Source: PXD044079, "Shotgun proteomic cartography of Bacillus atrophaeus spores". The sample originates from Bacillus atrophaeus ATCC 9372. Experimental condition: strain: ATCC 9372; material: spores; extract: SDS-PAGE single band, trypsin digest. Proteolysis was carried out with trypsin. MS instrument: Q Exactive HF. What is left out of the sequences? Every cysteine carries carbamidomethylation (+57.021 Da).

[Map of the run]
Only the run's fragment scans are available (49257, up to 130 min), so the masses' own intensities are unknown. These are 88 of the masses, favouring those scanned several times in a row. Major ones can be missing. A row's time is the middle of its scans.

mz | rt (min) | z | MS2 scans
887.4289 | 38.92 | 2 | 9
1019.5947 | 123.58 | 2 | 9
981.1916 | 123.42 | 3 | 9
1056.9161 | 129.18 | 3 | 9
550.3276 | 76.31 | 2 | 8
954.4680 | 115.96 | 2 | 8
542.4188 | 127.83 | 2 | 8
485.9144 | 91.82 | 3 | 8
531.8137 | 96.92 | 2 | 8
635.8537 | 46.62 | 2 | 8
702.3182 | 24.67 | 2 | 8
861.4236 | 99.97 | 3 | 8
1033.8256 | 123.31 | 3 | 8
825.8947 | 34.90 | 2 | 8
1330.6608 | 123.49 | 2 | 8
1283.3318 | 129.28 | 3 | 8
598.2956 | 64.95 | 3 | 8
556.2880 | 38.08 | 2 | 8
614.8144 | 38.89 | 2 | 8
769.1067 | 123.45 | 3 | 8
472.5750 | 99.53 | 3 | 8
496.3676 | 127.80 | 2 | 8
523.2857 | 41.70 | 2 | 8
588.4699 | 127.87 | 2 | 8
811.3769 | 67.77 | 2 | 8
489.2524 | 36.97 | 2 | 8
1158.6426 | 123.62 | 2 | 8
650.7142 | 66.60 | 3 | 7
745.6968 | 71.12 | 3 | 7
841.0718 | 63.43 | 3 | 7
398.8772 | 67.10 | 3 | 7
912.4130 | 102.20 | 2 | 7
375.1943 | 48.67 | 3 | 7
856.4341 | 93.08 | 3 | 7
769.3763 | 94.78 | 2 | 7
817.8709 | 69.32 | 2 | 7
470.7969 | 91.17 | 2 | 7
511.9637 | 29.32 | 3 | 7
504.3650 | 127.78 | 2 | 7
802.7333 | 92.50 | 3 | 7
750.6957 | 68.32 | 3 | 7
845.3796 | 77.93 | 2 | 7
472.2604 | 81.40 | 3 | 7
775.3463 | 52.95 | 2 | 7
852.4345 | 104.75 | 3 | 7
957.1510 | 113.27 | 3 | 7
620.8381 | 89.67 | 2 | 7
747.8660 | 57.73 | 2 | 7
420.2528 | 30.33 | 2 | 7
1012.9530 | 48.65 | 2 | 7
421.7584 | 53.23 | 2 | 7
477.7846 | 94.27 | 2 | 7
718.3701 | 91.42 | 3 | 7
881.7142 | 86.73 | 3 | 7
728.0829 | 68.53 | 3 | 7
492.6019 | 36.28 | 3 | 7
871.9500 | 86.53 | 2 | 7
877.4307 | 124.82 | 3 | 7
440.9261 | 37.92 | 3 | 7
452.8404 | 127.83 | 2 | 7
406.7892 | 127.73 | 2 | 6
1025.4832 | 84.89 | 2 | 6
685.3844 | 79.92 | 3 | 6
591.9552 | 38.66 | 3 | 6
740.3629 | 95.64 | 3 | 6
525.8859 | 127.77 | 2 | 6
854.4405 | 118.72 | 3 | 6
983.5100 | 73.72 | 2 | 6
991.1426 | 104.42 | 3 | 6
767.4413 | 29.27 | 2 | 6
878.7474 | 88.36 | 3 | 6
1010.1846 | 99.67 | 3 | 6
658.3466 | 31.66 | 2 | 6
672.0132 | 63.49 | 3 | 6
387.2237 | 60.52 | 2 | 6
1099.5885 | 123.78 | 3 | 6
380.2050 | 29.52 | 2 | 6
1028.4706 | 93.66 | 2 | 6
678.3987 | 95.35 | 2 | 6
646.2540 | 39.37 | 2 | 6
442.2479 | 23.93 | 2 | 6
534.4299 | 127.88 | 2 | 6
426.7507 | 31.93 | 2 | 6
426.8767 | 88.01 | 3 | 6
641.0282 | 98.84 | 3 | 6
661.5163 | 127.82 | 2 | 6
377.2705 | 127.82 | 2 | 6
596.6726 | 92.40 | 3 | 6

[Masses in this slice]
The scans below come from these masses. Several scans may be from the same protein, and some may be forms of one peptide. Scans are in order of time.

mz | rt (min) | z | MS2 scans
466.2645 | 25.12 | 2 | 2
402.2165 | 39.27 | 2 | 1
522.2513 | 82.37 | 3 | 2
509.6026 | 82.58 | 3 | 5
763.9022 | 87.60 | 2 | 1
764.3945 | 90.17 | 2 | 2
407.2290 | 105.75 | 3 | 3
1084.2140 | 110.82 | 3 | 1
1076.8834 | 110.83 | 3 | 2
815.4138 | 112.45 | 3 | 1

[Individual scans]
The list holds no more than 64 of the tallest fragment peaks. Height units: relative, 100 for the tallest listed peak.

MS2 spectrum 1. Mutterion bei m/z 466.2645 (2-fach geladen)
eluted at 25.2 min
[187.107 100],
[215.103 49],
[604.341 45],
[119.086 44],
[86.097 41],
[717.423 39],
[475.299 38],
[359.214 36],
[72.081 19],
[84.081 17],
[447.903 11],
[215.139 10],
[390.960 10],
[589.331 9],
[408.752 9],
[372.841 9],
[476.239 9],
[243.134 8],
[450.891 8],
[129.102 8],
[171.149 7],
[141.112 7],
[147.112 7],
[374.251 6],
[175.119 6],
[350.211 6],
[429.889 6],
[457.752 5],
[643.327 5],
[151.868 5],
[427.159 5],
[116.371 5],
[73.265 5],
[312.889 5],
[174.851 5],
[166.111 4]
Suggested sequence: DVLETARK
Match confidence: firm
Source protein: Pyruvate dehydrogenase (E1 subunit beta) (BATR1942_05065, A0ABN3ZBK5)
Labelled peaks:
[187.107 100] <a2+>,
[215.103 49] <b2+>,
[604.341 45] <y5+>,
[119.086 44] <none>,
[86.097 41] <L/I immonium>,
[717.423 39] <y6+>,
[475.299 38] <y4+>,
[359.214 36] <y6++>,
[72.081 19] <V immonium>,
[84.081 17] <K-NH3 immonium>,
[447.903 11] <none>,
[215.139 10] <internal LE-CO>,
[390.960 10] <none>,
[589.331 9] <none>,
[408.752 9] <y7++>,
[372.841 9] <none>,
[476.239 9] <none>,
[243.134 8] <internal LE>,
[450.891 8] <none>,
[129.102 8] <y1-H2O+>,
[171.149 7] <none>,
[141.112 7] <none>,
[147.112 7] <y1+>,
[374.251 6] <y3+>,
[175.119 6] <none>,
[350.211 6] <y6-H2O++>,
[429.889 6] <none>,
[457.752 5] <parent-NH3++>,
[643.327 5] <none>,
[151.868 5] <none>,
[427.159 5] <none>,
[116.371 5] <none>,
[73.265 5] <none>,
[312.889 5] <none>,
[174.851 5] <none>,
[166.111 4] <none>

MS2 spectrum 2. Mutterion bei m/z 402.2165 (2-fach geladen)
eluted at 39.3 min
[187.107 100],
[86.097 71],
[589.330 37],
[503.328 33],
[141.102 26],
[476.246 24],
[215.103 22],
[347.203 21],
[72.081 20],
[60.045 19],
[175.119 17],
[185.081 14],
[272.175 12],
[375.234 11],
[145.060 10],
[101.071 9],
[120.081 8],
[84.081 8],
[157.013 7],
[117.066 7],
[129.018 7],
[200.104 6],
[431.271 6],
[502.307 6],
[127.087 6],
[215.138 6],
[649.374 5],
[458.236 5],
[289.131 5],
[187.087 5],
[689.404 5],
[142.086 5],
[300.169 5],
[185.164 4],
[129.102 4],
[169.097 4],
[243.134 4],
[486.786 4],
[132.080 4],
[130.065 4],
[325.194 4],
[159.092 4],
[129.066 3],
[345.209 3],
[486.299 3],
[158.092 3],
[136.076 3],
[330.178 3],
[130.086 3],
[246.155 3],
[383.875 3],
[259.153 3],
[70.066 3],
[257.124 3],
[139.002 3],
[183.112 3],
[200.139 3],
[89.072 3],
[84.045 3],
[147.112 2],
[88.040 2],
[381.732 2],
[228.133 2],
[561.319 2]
Compared with scan 1, this peptide measures about 128.10 Da lighter. The peaks in common include that scan's b2+. Shifted by that mass: scan 1's y3+ to 246.155 (y2+ here), y4+ to 347.203 (y3+ here), y5+ to 476.246 (y4+ here), y6+ to 589.330 (y5+ here).
Suggested sequence: DVLETAR
Match confidence: firm
Source protein: Pyruvate dehydrogenase (E1 subunit beta) (BATR1942_05065, A0ABN3ZBK5)
Labelled peaks:
[187.107 100] <a2+>,
[86.097 71] <L/I immonium>,
[589.330 37] <y5+>,
[503.328 33] <none>,
[141.102 26] <none>,
[476.246 24] <y4+>,
[215.103 22] <b2+>,
[347.203 21] <y3+>,
[72.081 20] <V immonium>,
[60.045 19] <none>,
[175.119 17] <y1+>,
[185.081 14] <none>,
[272.175 12] <none>,
[375.234 11] <none>,
[145.060 10] <none>,
[101.071 9] <none>,
[120.081 8] <none>,
[84.081 8] <none>,
[157.013 7] <none>,
[117.066 7] <none>,
[129.018 7] <none>,
[200.104 6] <none>,
[431.271 6] <none>,
[502.307 6] <none>,
[127.087 6] <none>,
[215.138 6] <internal LE-CO>,
[649.374 5] <none>,
[458.236 5] <y4-H2O+>,
[289.131 5] <none>,
[187.087 5] <none>,
[689.404 5] <none>,
[142.086 5] <none>,
[300.169 5] <none>,
[185.164 4] <none>,
[129.102 4] <none>,
[169.097 4] <none>,
[243.134 4] <internal LE>,
[486.786 4] <none>,
[132.080 4] <none>,
[130.065 4] <none>,
[325.194 4] <none>,
[159.092 4] <none>,
[129.066 3] <none>,
[345.209 3] <none>,
[486.299 3] <none>,
[158.092 3] <y1-NH3+>,
[136.076 3] <none>,
[330.178 3] <y3-NH3+>,
[130.086 3] <none>,
[246.155 3] <y2+>,
[383.875 3] <none>,
[259.153 3] <none>,
[70.066 3] <none>,
[257.124 3] <none>,
[139.002 3] <none>,
[183.112 3] <none>,
[200.139 3] <none>,
[89.072 3] <none>,
[84.045 3] <E-H2O immonium>,
[147.112 2] <none>,
[88.040 2] <a1+>,
[381.732 2] <none>,
[228.133 2] <none>,
[561.319 2] <none>

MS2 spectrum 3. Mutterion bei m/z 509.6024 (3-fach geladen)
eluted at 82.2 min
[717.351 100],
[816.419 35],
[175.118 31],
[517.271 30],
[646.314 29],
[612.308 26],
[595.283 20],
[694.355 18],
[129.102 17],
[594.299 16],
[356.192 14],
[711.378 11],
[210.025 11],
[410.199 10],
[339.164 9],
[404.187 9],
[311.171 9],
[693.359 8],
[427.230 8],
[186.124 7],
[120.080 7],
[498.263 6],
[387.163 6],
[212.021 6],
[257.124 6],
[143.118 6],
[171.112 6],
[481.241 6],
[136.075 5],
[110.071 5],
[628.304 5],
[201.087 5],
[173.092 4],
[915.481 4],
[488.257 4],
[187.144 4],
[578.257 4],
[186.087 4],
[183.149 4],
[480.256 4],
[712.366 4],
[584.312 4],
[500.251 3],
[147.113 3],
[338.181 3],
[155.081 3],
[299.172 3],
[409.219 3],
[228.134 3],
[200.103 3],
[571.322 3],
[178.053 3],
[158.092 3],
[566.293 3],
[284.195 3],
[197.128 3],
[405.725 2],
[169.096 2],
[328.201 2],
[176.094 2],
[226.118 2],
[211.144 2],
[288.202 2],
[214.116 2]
Suggested sequence: QAGVAANVVAEINDR
Match confidence: firm
Source protein: Pyruvate dehydrogenase (E1 subunit beta) (BATR1942_05065, A0ABN3ZBK5)
Labelled peaks:
[717.351 100] <y6+>,
[816.419 35] <y7+>,
[175.118 31] <y1+>,
[517.271 30] <y4+>,
[646.314 29] <y5+>,
[612.308 26] <b7+>,
[595.283 20] <b7-NH3+>,
[694.355 18] <b8-NH3+>,
[129.102 17] <none>,
[594.299 16] <b7-H2O+>,
[356.192 14] <b4+>,
[711.378 11] <b8+>,
[210.025 11] <none>,
[410.199 10] <b5-NH3+>,
[339.164 9] <b4-NH3+>,
[404.187 9] <y3+>,
[311.171 9] <none>,
[693.359 8] <b8-H2O+>,
[427.230 8] <b5+>,
[186.124 7] <internal NV-CO>,
[120.080 7] <none>,
[498.263 6] <b6+>,
[387.163 6] <y3-NH3+>,
[212.021 6] <none>,
[257.124 6] <b3+>,
[143.118 6] <internal VA-CO>,
[171.112 6] <internal VA>,
[481.241 6] <b6-NH3+>,
[136.075 5] <none>,
[110.071 5] <none>,
[628.304 5] <y5-H2O+>,
[201.087 5] <internal AE>,
[173.092 4] <internal AE-CO>,
[915.481 4] <y8+>,
[488.257 4] <none>,
[187.144 4] <none>,
[578.257 4] <none>,
[186.087 4] <internal AN>,
[183.149 4] <none>,
[480.256 4] <b6-H2O+>,
[712.366 4] <none>,
[584.312 4] <a7+>,
[500.251 3] <none>,
[147.113 3] <none>,
[338.181 3] <b4-H2O+>,
[155.081 3] <none>,
[299.172 3] <internal AGVA>,
[409.219 3] <b5-H2O+>,
[228.134 3] <internal IN>,
[200.103 3] <b2+>,
[571.322 3] <none>,
[178.053 3] <none>,
[158.092 3] <y1-NH3+>,
[566.293 3] <none>,
[284.195 3] <none>,
[197.128 3] <none>,
[405.725 2] <none>,
[169.096 2] <none>,
[328.201 2] <none>,
[176.094 2] <none>,
[226.118 2] <none>,
[211.144 2] <none>,
[288.202 2] <none>,
[214.116 2] <internal NV>

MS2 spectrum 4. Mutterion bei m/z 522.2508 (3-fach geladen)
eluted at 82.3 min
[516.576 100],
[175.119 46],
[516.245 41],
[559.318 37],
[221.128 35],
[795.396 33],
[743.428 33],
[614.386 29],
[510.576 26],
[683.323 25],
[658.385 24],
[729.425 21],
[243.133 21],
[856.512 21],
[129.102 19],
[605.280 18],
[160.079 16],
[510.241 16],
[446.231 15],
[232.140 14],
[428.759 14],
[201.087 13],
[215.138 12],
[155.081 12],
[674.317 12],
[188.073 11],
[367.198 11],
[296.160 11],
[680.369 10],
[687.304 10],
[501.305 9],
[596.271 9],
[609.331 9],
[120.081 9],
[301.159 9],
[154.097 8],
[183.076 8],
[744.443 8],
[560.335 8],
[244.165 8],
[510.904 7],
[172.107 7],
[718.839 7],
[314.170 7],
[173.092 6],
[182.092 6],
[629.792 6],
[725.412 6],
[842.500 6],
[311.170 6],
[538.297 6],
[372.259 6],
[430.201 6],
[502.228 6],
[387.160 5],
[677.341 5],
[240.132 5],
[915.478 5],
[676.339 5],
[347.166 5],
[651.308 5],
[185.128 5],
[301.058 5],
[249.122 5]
Suggested sequence: not identified

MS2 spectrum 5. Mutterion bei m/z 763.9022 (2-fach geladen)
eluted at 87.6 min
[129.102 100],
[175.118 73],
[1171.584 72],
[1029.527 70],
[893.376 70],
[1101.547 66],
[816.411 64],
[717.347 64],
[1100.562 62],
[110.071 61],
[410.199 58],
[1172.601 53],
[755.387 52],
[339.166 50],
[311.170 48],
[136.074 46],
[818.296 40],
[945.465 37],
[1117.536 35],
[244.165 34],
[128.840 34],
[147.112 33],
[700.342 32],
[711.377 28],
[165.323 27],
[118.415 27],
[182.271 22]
The same neutral mass as scan 3, at another charge, but 5 min later. Shared peaks include that scan's b8+, y1+, y6+ and y7+.
Suggested sequence: QAGVAANVVAEINDR
Match confidence: good
Source protein: Pyruvate dehydrogenase (E1 subunit beta) (BATR1942_05065, A0ABN3ZBK5)
Labelled peaks:
[129.102 100] <none>,
[175.118 73] <y1+>,
[1171.584 72] <y11+>,
[1029.527 70] <y9+>,
[893.376 70] <none>,
[1101.547 66] <none>,
[816.411 64] <y7+>,
[717.347 64] <y6+>,
[1100.562 62] <y10+>,
[110.071 61] <none>,
[410.199 58] <b5-NH3+>,
[1172.601 53] <none>,
[755.387 52] <parent-NH3++>,
[339.166 50] <b4-NH3+>,
[311.170 48] <none>,
[136.074 46] <none>,
[818.296 40] <none>,
[945.465 37] <none>,
[1117.536 35] <none>,
[244.165 34] <none>,
[128.840 34] <none>,
[147.112 33] <none>,
[700.342 32] <none>,
[711.377 28] <b8+>,
[165.323 27] <none>,
[118.415 27] <none>,
[182.271 22] <none>

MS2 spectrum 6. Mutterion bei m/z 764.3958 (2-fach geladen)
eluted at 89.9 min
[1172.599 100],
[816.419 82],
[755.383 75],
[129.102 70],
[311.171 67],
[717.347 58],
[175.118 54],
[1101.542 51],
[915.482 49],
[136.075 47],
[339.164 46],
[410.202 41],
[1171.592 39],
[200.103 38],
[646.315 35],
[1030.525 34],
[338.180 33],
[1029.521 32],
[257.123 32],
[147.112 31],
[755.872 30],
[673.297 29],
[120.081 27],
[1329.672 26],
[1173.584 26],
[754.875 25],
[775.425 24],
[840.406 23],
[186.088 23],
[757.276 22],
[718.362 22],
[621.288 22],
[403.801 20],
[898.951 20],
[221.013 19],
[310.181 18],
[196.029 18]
Relative to scan 5, this peptide measures about 0.99 Da heavier. Shared peaks include that scan's y1+, y6+ and y7+. Shifted by that mass: scan 5's y9+ to 1030.525, y10+ to 1101.542.
Suggested sequence: QAGVAAN[Deamidated]VVAEINDR
Match confidence: good
Source protein: Pyruvate dehydrogenase (E1 subunit beta) (BATR1942_05065, A0ABN3ZBK5)
Labelled peaks:
[1172.599 100] <y11+>,
[816.419 82] <y7+>,
[755.383 75] <parent-H2O++>,
[129.102 70] <none>,
[311.171 67] <none>,
[717.347 58] <y6+>,
[175.118 54] <y1+>,
[1101.542 51] <y10+>,
[915.482 49] <y8+>,
[136.075 47] <none>,
[339.164 46] <b4-NH3+>,
[410.202 41] <b5-NH3+>,
[1171.592 39] <none>,
[200.103 38] <b2+>,
[646.315 35] <y5+>,
[1030.525 34] <y9+>,
[338.180 33] <b4-H2O+>,
[1029.521 32] <none>,
[257.123 32] <b3+>,
[147.112 31] <none>,
[755.872 30] <parent-NH3++>,
[673.297 29] <none>,
[120.081 27] <none>,
[1329.672 26] <none>,
[1173.584 26] <none>,
[754.875 25] <none>,
[775.425 24] <none>,
[840.406 23] <none>,
[186.088 23] <none>,
[757.276 22] <none>,
[718.362 22] <none>,
[621.288 22] <none>,
[403.801 20] <none>,
[898.951 20] <none>,
[221.013 19] <none>,
[310.181 18] <none>,
[196.029 18] <none>

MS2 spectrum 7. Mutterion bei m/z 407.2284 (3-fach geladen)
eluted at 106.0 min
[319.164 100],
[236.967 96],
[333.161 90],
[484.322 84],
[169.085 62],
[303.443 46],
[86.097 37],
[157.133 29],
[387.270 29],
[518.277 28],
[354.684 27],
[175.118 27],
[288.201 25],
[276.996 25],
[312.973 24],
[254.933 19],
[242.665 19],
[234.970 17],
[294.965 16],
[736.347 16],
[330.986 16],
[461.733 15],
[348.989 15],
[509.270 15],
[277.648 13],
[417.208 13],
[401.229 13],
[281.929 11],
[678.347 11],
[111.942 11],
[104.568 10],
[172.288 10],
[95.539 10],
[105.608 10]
Suggested sequence: AILSLEAPVLR with a calcium ion in place of two protons (+37.947 Da); the site is not settled
Match confidence: good
Source protein: Pyruvate dehydrogenase (E1 subunit beta) (BATR1942_05065, A0ABN3ZBK5)
Labelled peaks:
[319.164 100] <none>,
[236.967 96] <none>,
[333.161 90] <none>,
[484.322 84] <y4+>,
[169.085 62] <none>,
[303.443 46] <none>,
[86.097 37] <L/I immonium>,
[157.133 29] <a2+>,
[387.270 29] <y3+>,
[518.277 28] <y9++>,
[354.684 27] <none>,
[175.118 27] <y1+>,
[288.201 25] <y2+>,
[276.996 25] <none>,
[312.973 24] <none>,
[254.933 19] <none>,
[242.665 19] <y4++>,
[234.970 17] <none>,
[294.965 16] <none>,
[736.347 16] <b7+>,
[330.986 16] <none>,
[461.733 15] <y8++>,
[348.989 15] <none>,
[509.270 15] <y9-H2O++>,
[277.648 13] <none>,
[417.208 13] <none>,
[401.229 13] <none>,
[281.929 11] <none>,
[678.347 11] <none>,
[111.942 11] <none>,
[104.568 10] <none>,
[172.288 10] <none>,
[95.539 10] <none>,
[105.608 10] <none>

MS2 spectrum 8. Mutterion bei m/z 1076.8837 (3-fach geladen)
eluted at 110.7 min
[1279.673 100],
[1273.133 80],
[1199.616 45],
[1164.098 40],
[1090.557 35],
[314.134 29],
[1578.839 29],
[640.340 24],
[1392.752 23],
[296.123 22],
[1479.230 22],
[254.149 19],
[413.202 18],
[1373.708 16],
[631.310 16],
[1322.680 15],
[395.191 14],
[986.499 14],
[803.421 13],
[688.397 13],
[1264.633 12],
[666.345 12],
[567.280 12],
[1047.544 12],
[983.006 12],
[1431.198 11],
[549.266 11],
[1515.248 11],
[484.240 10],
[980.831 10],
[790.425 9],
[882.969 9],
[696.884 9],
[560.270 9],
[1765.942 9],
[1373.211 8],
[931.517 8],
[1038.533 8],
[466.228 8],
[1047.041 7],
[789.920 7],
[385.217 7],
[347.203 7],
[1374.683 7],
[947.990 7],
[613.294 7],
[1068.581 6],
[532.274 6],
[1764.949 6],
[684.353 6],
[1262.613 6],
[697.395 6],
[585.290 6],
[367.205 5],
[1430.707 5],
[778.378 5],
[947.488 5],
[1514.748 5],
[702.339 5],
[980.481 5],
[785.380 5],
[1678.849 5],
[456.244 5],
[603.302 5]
Suggested sequence: VTAPDTVFAFSQAESVWLPNHKDVLETAR
Match confidence: firm
Source protein: Pyruvate dehydrogenase (E1 subunit beta) (BATR1942_05065, A0ABN3ZBK5)
Labelled peaks:
[1279.673 100] <y11+>,
[1273.133 80] <y22++>,
[1199.616 45] <y21++>,
[1164.098 40] <y20++>,
[1090.557 35] <y19++>,
[314.134 29] <internal PDT>,
[1578.839 29] <y13+>,
[640.340 24] <y11++>,
[1392.752 23] <y12+>,
[296.123 22] <internal PDT-H2O>,
[1479.230 22] <y26++>,
[254.149 19] <b3-H2O+>,
[413.202 18] <internal PDTV>,
[1373.708 16] <y24++ isotope>,
[631.310 16] <internal PDTVFA>,
[1322.680 15] <y23++>,
[395.191 14] <none>,
[986.499 14] <y26+++>,
[803.421 13] <y7+>,
[688.397 13] <y6+>,
[1264.633 12] <b12+>,
[666.345 12] <b7-H2O+>,
[567.280 12] <b6-H2O+>,
[1047.544 12] <y18++ isotope>,
[983.006 12] <y17++>,
[1431.198 11] <y25++ isotope>,
[549.266 11] <none>,
[1515.248 11] <y27++ isotope>,
[484.240 10] <b5+>,
[980.831 10] <none>,
[790.425 9] <y13++ isotope>,
[882.969 9] <y15++>,
[696.884 9] <y12++>,
[560.270 9] <internal PDTVF>,
[1765.942 9] <y15+ isotope>,
[1373.211 8] <y24++>,
[931.517 8] <y8+>,
[1038.533 8] <y18-NH3++>,
[466.228 8] <b5-H2O+>,
[1047.041 7] <y18++>,
[789.920 7] <y13++>,
[385.217 7] <none>,
[347.203 7] <y3+>,
[1374.683 7] <none>,
[947.990 7] <y16++ isotope>,
[613.294 7] <none>,
[1068.581 6] <y9+>,
[532.274 6] <none>,
[1764.949 6] <y15+>,
[684.353 6] <b7+>,
[1262.613 6] <b23-NH3++>,
[697.395 6] <none>,
[585.290 6] <b6+>,
[367.205 5] <none>,
[1430.707 5] <y25++>,
[778.378 5] <none>,
[947.488 5] <y16++>,
[1514.748 5] <y27++>,
[702.339 5] <none>,
[980.481 5] <none>,
[785.380 5] <none>,
[1678.849 5] <none>,
[456.244 5] <a5+>,
[603.302 5] <none>

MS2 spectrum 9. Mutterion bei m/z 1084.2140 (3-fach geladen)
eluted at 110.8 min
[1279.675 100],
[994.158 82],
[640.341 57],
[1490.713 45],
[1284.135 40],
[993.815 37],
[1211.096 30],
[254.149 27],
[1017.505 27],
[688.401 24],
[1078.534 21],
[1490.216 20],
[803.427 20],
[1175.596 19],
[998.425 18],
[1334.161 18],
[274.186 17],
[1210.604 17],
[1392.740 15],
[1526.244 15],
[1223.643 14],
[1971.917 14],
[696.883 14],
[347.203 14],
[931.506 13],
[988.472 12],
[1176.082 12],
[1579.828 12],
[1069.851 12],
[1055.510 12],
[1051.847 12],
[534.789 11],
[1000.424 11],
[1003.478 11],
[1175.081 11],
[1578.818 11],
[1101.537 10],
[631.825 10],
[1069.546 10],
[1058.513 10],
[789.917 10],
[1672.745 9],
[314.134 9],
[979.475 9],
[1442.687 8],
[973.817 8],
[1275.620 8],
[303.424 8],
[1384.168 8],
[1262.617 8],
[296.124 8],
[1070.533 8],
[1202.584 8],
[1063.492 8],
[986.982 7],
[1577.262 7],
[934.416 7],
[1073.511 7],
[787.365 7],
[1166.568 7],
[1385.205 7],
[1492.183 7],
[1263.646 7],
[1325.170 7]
Relative to scan 8, this peptide measures about 21.99 Da heavier. Recurring here: that scan's y7+, y8+, y11+, y11++, y12+, y12++, y13+ and y13++. Moved by the same mass, divided by the ion's charge: scan 8's y19++ to 1101.537, y20++ to 1175.081, y21++ to 1210.604, y22++ to 1284.135, y26++ to 1490.216.
Suggested sequence: VTAPDTVFAFSQAESVWLPNHKDVLETAR and a sodium ion in place of a proton (+21.982 Da), position not fixed by the fragments
Match confidence: good
Source protein: Pyruvate dehydrogenase (E1 subunit beta) (BATR1942_05065, A0ABN3ZBK5)
Labelled peaks:
[1279.675 100] <y11+>,
[994.158 82] <y26+++ isotope>,
[640.341 57] <y11++>,
[1490.713 45] <y26++ isotope>,
[1284.135 40] <y22++>,
[993.815 37] <y26+++>,
[1211.096 30] <y21++ isotope>,
[254.149 27] <b3-H2O+>,
[1017.505 27] <y27+++>,
[688.401 24] <y6+>,
[1078.534 21] <parent-NH3+++>,
[1490.216 20] <y26++>,
[803.427 20] <y7+>,
[1175.596 19] <none>,
[998.425 18] <none>,
[1334.161 18] <none>,
[274.186 17] <none>,
[1210.604 17] <y21++>,
[1392.740 15] <y12+>,
[1526.244 15] <none>,
[1223.643 14] <none>,
[1971.917 14] <b18+>,
[696.883 14] <y12++>,
[347.203 14] <y3+>,
[931.506 13] <y8+>,
[988.472 12] <none>,
[1176.082 12] <none>,
[1579.828 12] <y13+ isotope>,
[1069.851 12] <none>,
[1055.510 12] <none>,
[1051.847 12] <none>,
[534.789 11] <y9++>,
[1000.424 11] <none>,
[1003.478 11] <none>,
[1175.081 11] <y20++>,
[1578.818 11] <y13+>,
[1101.537 10] <y19++>,
[631.825 10] <y11-NH3++>,
[1069.546 10] <none>,
[1058.513 10] <none>,
[789.917 10] <y13++>,
[1672.745 9] <b16+>,
[314.134 9] <internal PDT>,
[979.475 9] <none>,
[1442.687 8] <none>,
[973.817 8] <none>,
[1275.620 8] <y22-NH3++>,
[303.424 8] <none>,
[1384.168 8] <y24++>,
[1262.617 8] <none>,
[296.124 8] <internal PDT-H2O>,
[1070.533 8] <none>,
[1202.584 8] <none>,
[1063.492 8] <none>,
[986.982 7] <none>,
[1577.262 7] <none>,
[934.416 7] <none>,
[1073.511 7] <none>,
[787.365 7] <none>,
[1166.568 7] <y20-NH3++>,
[1385.205 7] <none>,
[1492.183 7] <none>,
[1263.646 7] <none>,
[1325.170 7] <y23-NH3++>

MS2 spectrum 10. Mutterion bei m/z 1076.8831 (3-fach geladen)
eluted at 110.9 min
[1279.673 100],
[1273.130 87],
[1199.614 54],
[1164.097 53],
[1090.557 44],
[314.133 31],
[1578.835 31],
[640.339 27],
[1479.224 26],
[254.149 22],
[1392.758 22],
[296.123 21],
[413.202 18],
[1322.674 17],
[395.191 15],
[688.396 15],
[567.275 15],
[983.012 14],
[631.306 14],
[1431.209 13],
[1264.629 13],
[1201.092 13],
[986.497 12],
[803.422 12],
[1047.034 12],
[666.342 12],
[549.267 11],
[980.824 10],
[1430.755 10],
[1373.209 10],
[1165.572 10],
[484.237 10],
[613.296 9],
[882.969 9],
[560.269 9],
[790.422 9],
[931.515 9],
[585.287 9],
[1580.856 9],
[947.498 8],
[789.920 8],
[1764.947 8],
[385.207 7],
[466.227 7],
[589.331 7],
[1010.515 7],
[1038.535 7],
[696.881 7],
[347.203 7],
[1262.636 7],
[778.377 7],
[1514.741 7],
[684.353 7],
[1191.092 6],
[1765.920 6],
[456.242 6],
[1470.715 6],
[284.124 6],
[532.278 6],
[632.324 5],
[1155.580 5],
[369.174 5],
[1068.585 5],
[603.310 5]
The same precursor as scan 8 and at about the same time. Shared peaks include that scan's y20++, y21++, y22++, y23++, y24++, y26++, y26+++ and y27++.
Suggested sequence: VTAPDTVFAFSQAESVWLPNHKDVLETAR
Match confidence: firm
Source protein: Pyruvate dehydrogenase (E1 subunit beta) (BATR1942_05065, A0ABN3ZBK5)
Labelled peaks:
[1279.673 100] <y11+>,
[1273.130 87] <y22++>,
[1199.614 54] <y21++>,
[1164.097 53] <y20++>,
[1090.557 44] <y19++>,
[314.133 31] <internal PDT>,
[1578.835 31] <y13+>,
[640.339 27] <y11++>,
[1479.224 26] <y26++>,
[254.149 22] <b3-H2O+>,
[1392.758 22] <y12+>,
[296.123 21] <internal PDT-H2O>,
[413.202 18] <internal PDTV>,
[1322.674 17] <y23++>,
[395.191 15] <none>,
[688.396 15] <y6+>,
[567.275 15] <b6-H2O+>,
[983.012 14] <y17++>,
[631.306 14] <internal PDTVFA>,
[1431.209 13] <none>,
[1264.629 13] <b12+>,
[1201.092 13] <none>,
[986.497 12] <y26+++>,
[803.422 12] <y7+>,
[1047.034 12] <y18++>,
[666.342 12] <b7-H2O+>,
[549.267 11] <none>,
[980.824 10] <none>,
[1430.755 10] <none>,
[1373.209 10] <y24++>,
[1165.572 10] <none>,
[484.237 10] <b5+>,
[613.296 9] <none>,
[882.969 9] <y15++>,
[560.269 9] <internal PDTVF>,
[790.422 9] <y13++ isotope>,
[931.515 9] <y8+>,
[585.287 9] <b6+>,
[1580.856 9] <none>,
[947.498 8] <y16++>,
[789.920 8] <y13++>,
[1764.947 8] <y15+>,
[385.207 7] <none>,
[466.227 7] <b5-H2O+>,
[589.331 7] <y5+>,
[1010.515 7] <none>,
[1038.535 7] <y18-NH3++>,
[696.881 7] <y12++>,
[347.203 7] <y3+>,
[1262.636 7] <y11-NH3+>,
[778.377 7] <none>,
[1514.741 7] <y27++>,
[684.353 7] <b7+>,
[1191.092 6] <y21-NH3++>,
[1765.920 6] <none>,
[456.242 6] <a5+>,
[1470.715 6] <y26-NH3++>,
[284.124 6] <internal APD>,
[532.278 6] <none>,
[632.324 5] <none>,
[1155.580 5] <y20-NH3++>,
[369.174 5] <none>,
[1068.585 5] <y9+>,
[603.310 5] <none>

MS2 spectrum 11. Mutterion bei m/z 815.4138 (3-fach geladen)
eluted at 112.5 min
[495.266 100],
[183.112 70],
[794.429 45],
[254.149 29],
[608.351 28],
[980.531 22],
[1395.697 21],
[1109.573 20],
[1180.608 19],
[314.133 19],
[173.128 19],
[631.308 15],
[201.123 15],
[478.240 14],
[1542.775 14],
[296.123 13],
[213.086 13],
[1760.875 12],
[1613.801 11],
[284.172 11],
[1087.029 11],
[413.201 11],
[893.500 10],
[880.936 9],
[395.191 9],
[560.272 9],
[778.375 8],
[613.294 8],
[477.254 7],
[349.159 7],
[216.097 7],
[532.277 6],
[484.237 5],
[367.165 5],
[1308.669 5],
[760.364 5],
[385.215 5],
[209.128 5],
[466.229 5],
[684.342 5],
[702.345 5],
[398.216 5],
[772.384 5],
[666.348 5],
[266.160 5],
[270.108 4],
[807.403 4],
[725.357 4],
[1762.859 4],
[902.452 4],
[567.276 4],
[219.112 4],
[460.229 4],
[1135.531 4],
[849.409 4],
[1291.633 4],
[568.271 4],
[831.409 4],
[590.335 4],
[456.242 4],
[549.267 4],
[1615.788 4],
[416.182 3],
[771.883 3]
Compared with scan 10, this peptide measures about 784.41 Da lighter. Shared peaks include scan 10's b5+. Shifted by that mass: that scan's y9+ to 284.172 (y2+ here), y11+ to 495.266 (y4+ here), y12+ to 608.351 (y5+ here), y13+ to 794.429 (y6+ here), y15+ to 980.531 (y8+ here).
Suggested sequence: VTAPDTVFAFSQAESVWLPNHK
Match confidence: firm
Source protein: Pyruvate dehydrogenase (E1 subunit beta) (BATR1942_05065, A0ABN3ZBK5)
Labelled peaks:
[495.266 100] <y4+>,
[183.112 70] <b2-H2O+>,
[794.429 45] <y6+>,
[254.149 29] <b3-H2O+>,
[608.351 28] <y5+>,
[980.531 22] <y8+>,
[1395.697 21] <y12+>,
[1109.573 20] <y9+>,
[1180.608 19] <y10+>,
[314.133 19] <internal PDT>,
[173.128 19] <a2+>,
[631.308 15] <internal PDTVFA>,
[201.123 15] <b2+>,
[478.240 14] <y4-NH3+>,
[1542.775 14] <y13+>,
[296.123 13] <internal PDT-H2O>,
[213.086 13] <internal PD>,
[1760.875 12] <y15+>,
[1613.801 11] <y14+>,
[284.172 11] <y2+>,
[1087.029 11] <y19++>,
[413.201 11] <internal PDTV>,
[893.500 10] <y7+>,
[880.936 9] <y15++>,
[395.191 9] <none>,
[560.272 9] <internal PDTVF>,
[778.375 8] <none>,
[613.294 8] <none>,
[477.254 7] <y4-H2O+>,
[349.159 7] <internal PNH>,
[216.097 7] <internal SQ>,
[532.277 6] <none>,
[484.237 5] <b5+>,
[367.165 5] <none>,
[1308.669 5] <y11+>,
[760.364 5] <none>,
[385.215 5] <none>,
[209.128 5] <none>,
[466.229 5] <b5-H2O+>,
[684.342 5] <none>,
[702.345 5] <none>,
[398.216 5] <y3+>,
[772.384 5] <y13++ isotope>,
[666.348 5] <b7-H2O+>,
[266.160 5] <y2-H2O+>,
[270.108 4] <none>,
[807.403 4] <y14++>,
[725.357 4] <none>,
[1762.859 4] <none>,
[902.452 4] <b9+>,
[567.276 4] <b6-H2O+>,
[219.112 4] <internal FA>,
[460.229 4] <none>,
[1135.531 4] <none>,
[849.409 4] <none>,
[1291.633 4] <y11-NH3+>,
[568.271 4] <none>,
[831.409 4] <none>,
[590.335 4] <none>,
[456.242 4] <a5+>,
[549.267 4] <none>,
[1615.788 4] <none>,
[416.182 3] <none>,
[771.883 3] <y13++>

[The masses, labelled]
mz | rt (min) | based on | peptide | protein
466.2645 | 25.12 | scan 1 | DVLETARK | Pyruvate dehydrogenase (E1 subunit beta) (A0ABN3ZBK5)
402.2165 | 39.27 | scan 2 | DVLETAR | Pyruvate dehydrogenase (E1 subunit beta) (A0ABN3ZBK5)
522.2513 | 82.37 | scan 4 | unknown | -
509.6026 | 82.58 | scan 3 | QAGVAANVVAEINDR | Pyruvate dehydrogenase (E1 subunit beta) (A0ABN3ZBK5)
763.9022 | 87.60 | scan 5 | QAGVAANVVAEINDR | Pyruvate dehydrogenase (E1 subunit beta) (A0ABN3ZBK5)
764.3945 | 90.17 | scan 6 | QAGVAAN[Deamidated]VVAEINDR | Pyruvate dehydrogenase (E1 subunit beta) (A0ABN3ZBK5)
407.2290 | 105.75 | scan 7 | AILSLEAPVLR + a calcium ion in place of two protons (+37.947 Da) (site open) | Pyruvate dehydrogenase (E1 subunit beta) (A0ABN3ZBK5)
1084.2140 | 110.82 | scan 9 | VTAPDTVFAFSQAESVWLPNHKDVLETAR + a sodium ion in place of a proton (+21.982 Da) (site open) | Pyruvate dehydrogenase (E1 subunit beta) (A0ABN3ZBK5)
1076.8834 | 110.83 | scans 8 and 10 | VTAPDTVFAFSQAESVWLPNHKDVLETAR | Pyruvate dehydrogenase (E1 subunit beta) (A0ABN3ZBK5)
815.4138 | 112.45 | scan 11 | VTAPDTVFAFSQAESVWLPNHK | Pyruvate dehydrogenase (E1 subunit beta) (A0ABN3ZBK5)

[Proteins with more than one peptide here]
- Scans 1, 2, 3, 5, 6, 7, 8, 9, 10 and 11: 6 peptides of Pyruvate dehydrogenase (E1 subunit beta) (BATR1942_05065, A0ABN3ZBK5). These scans cover residues 266-321 of its 325 residues.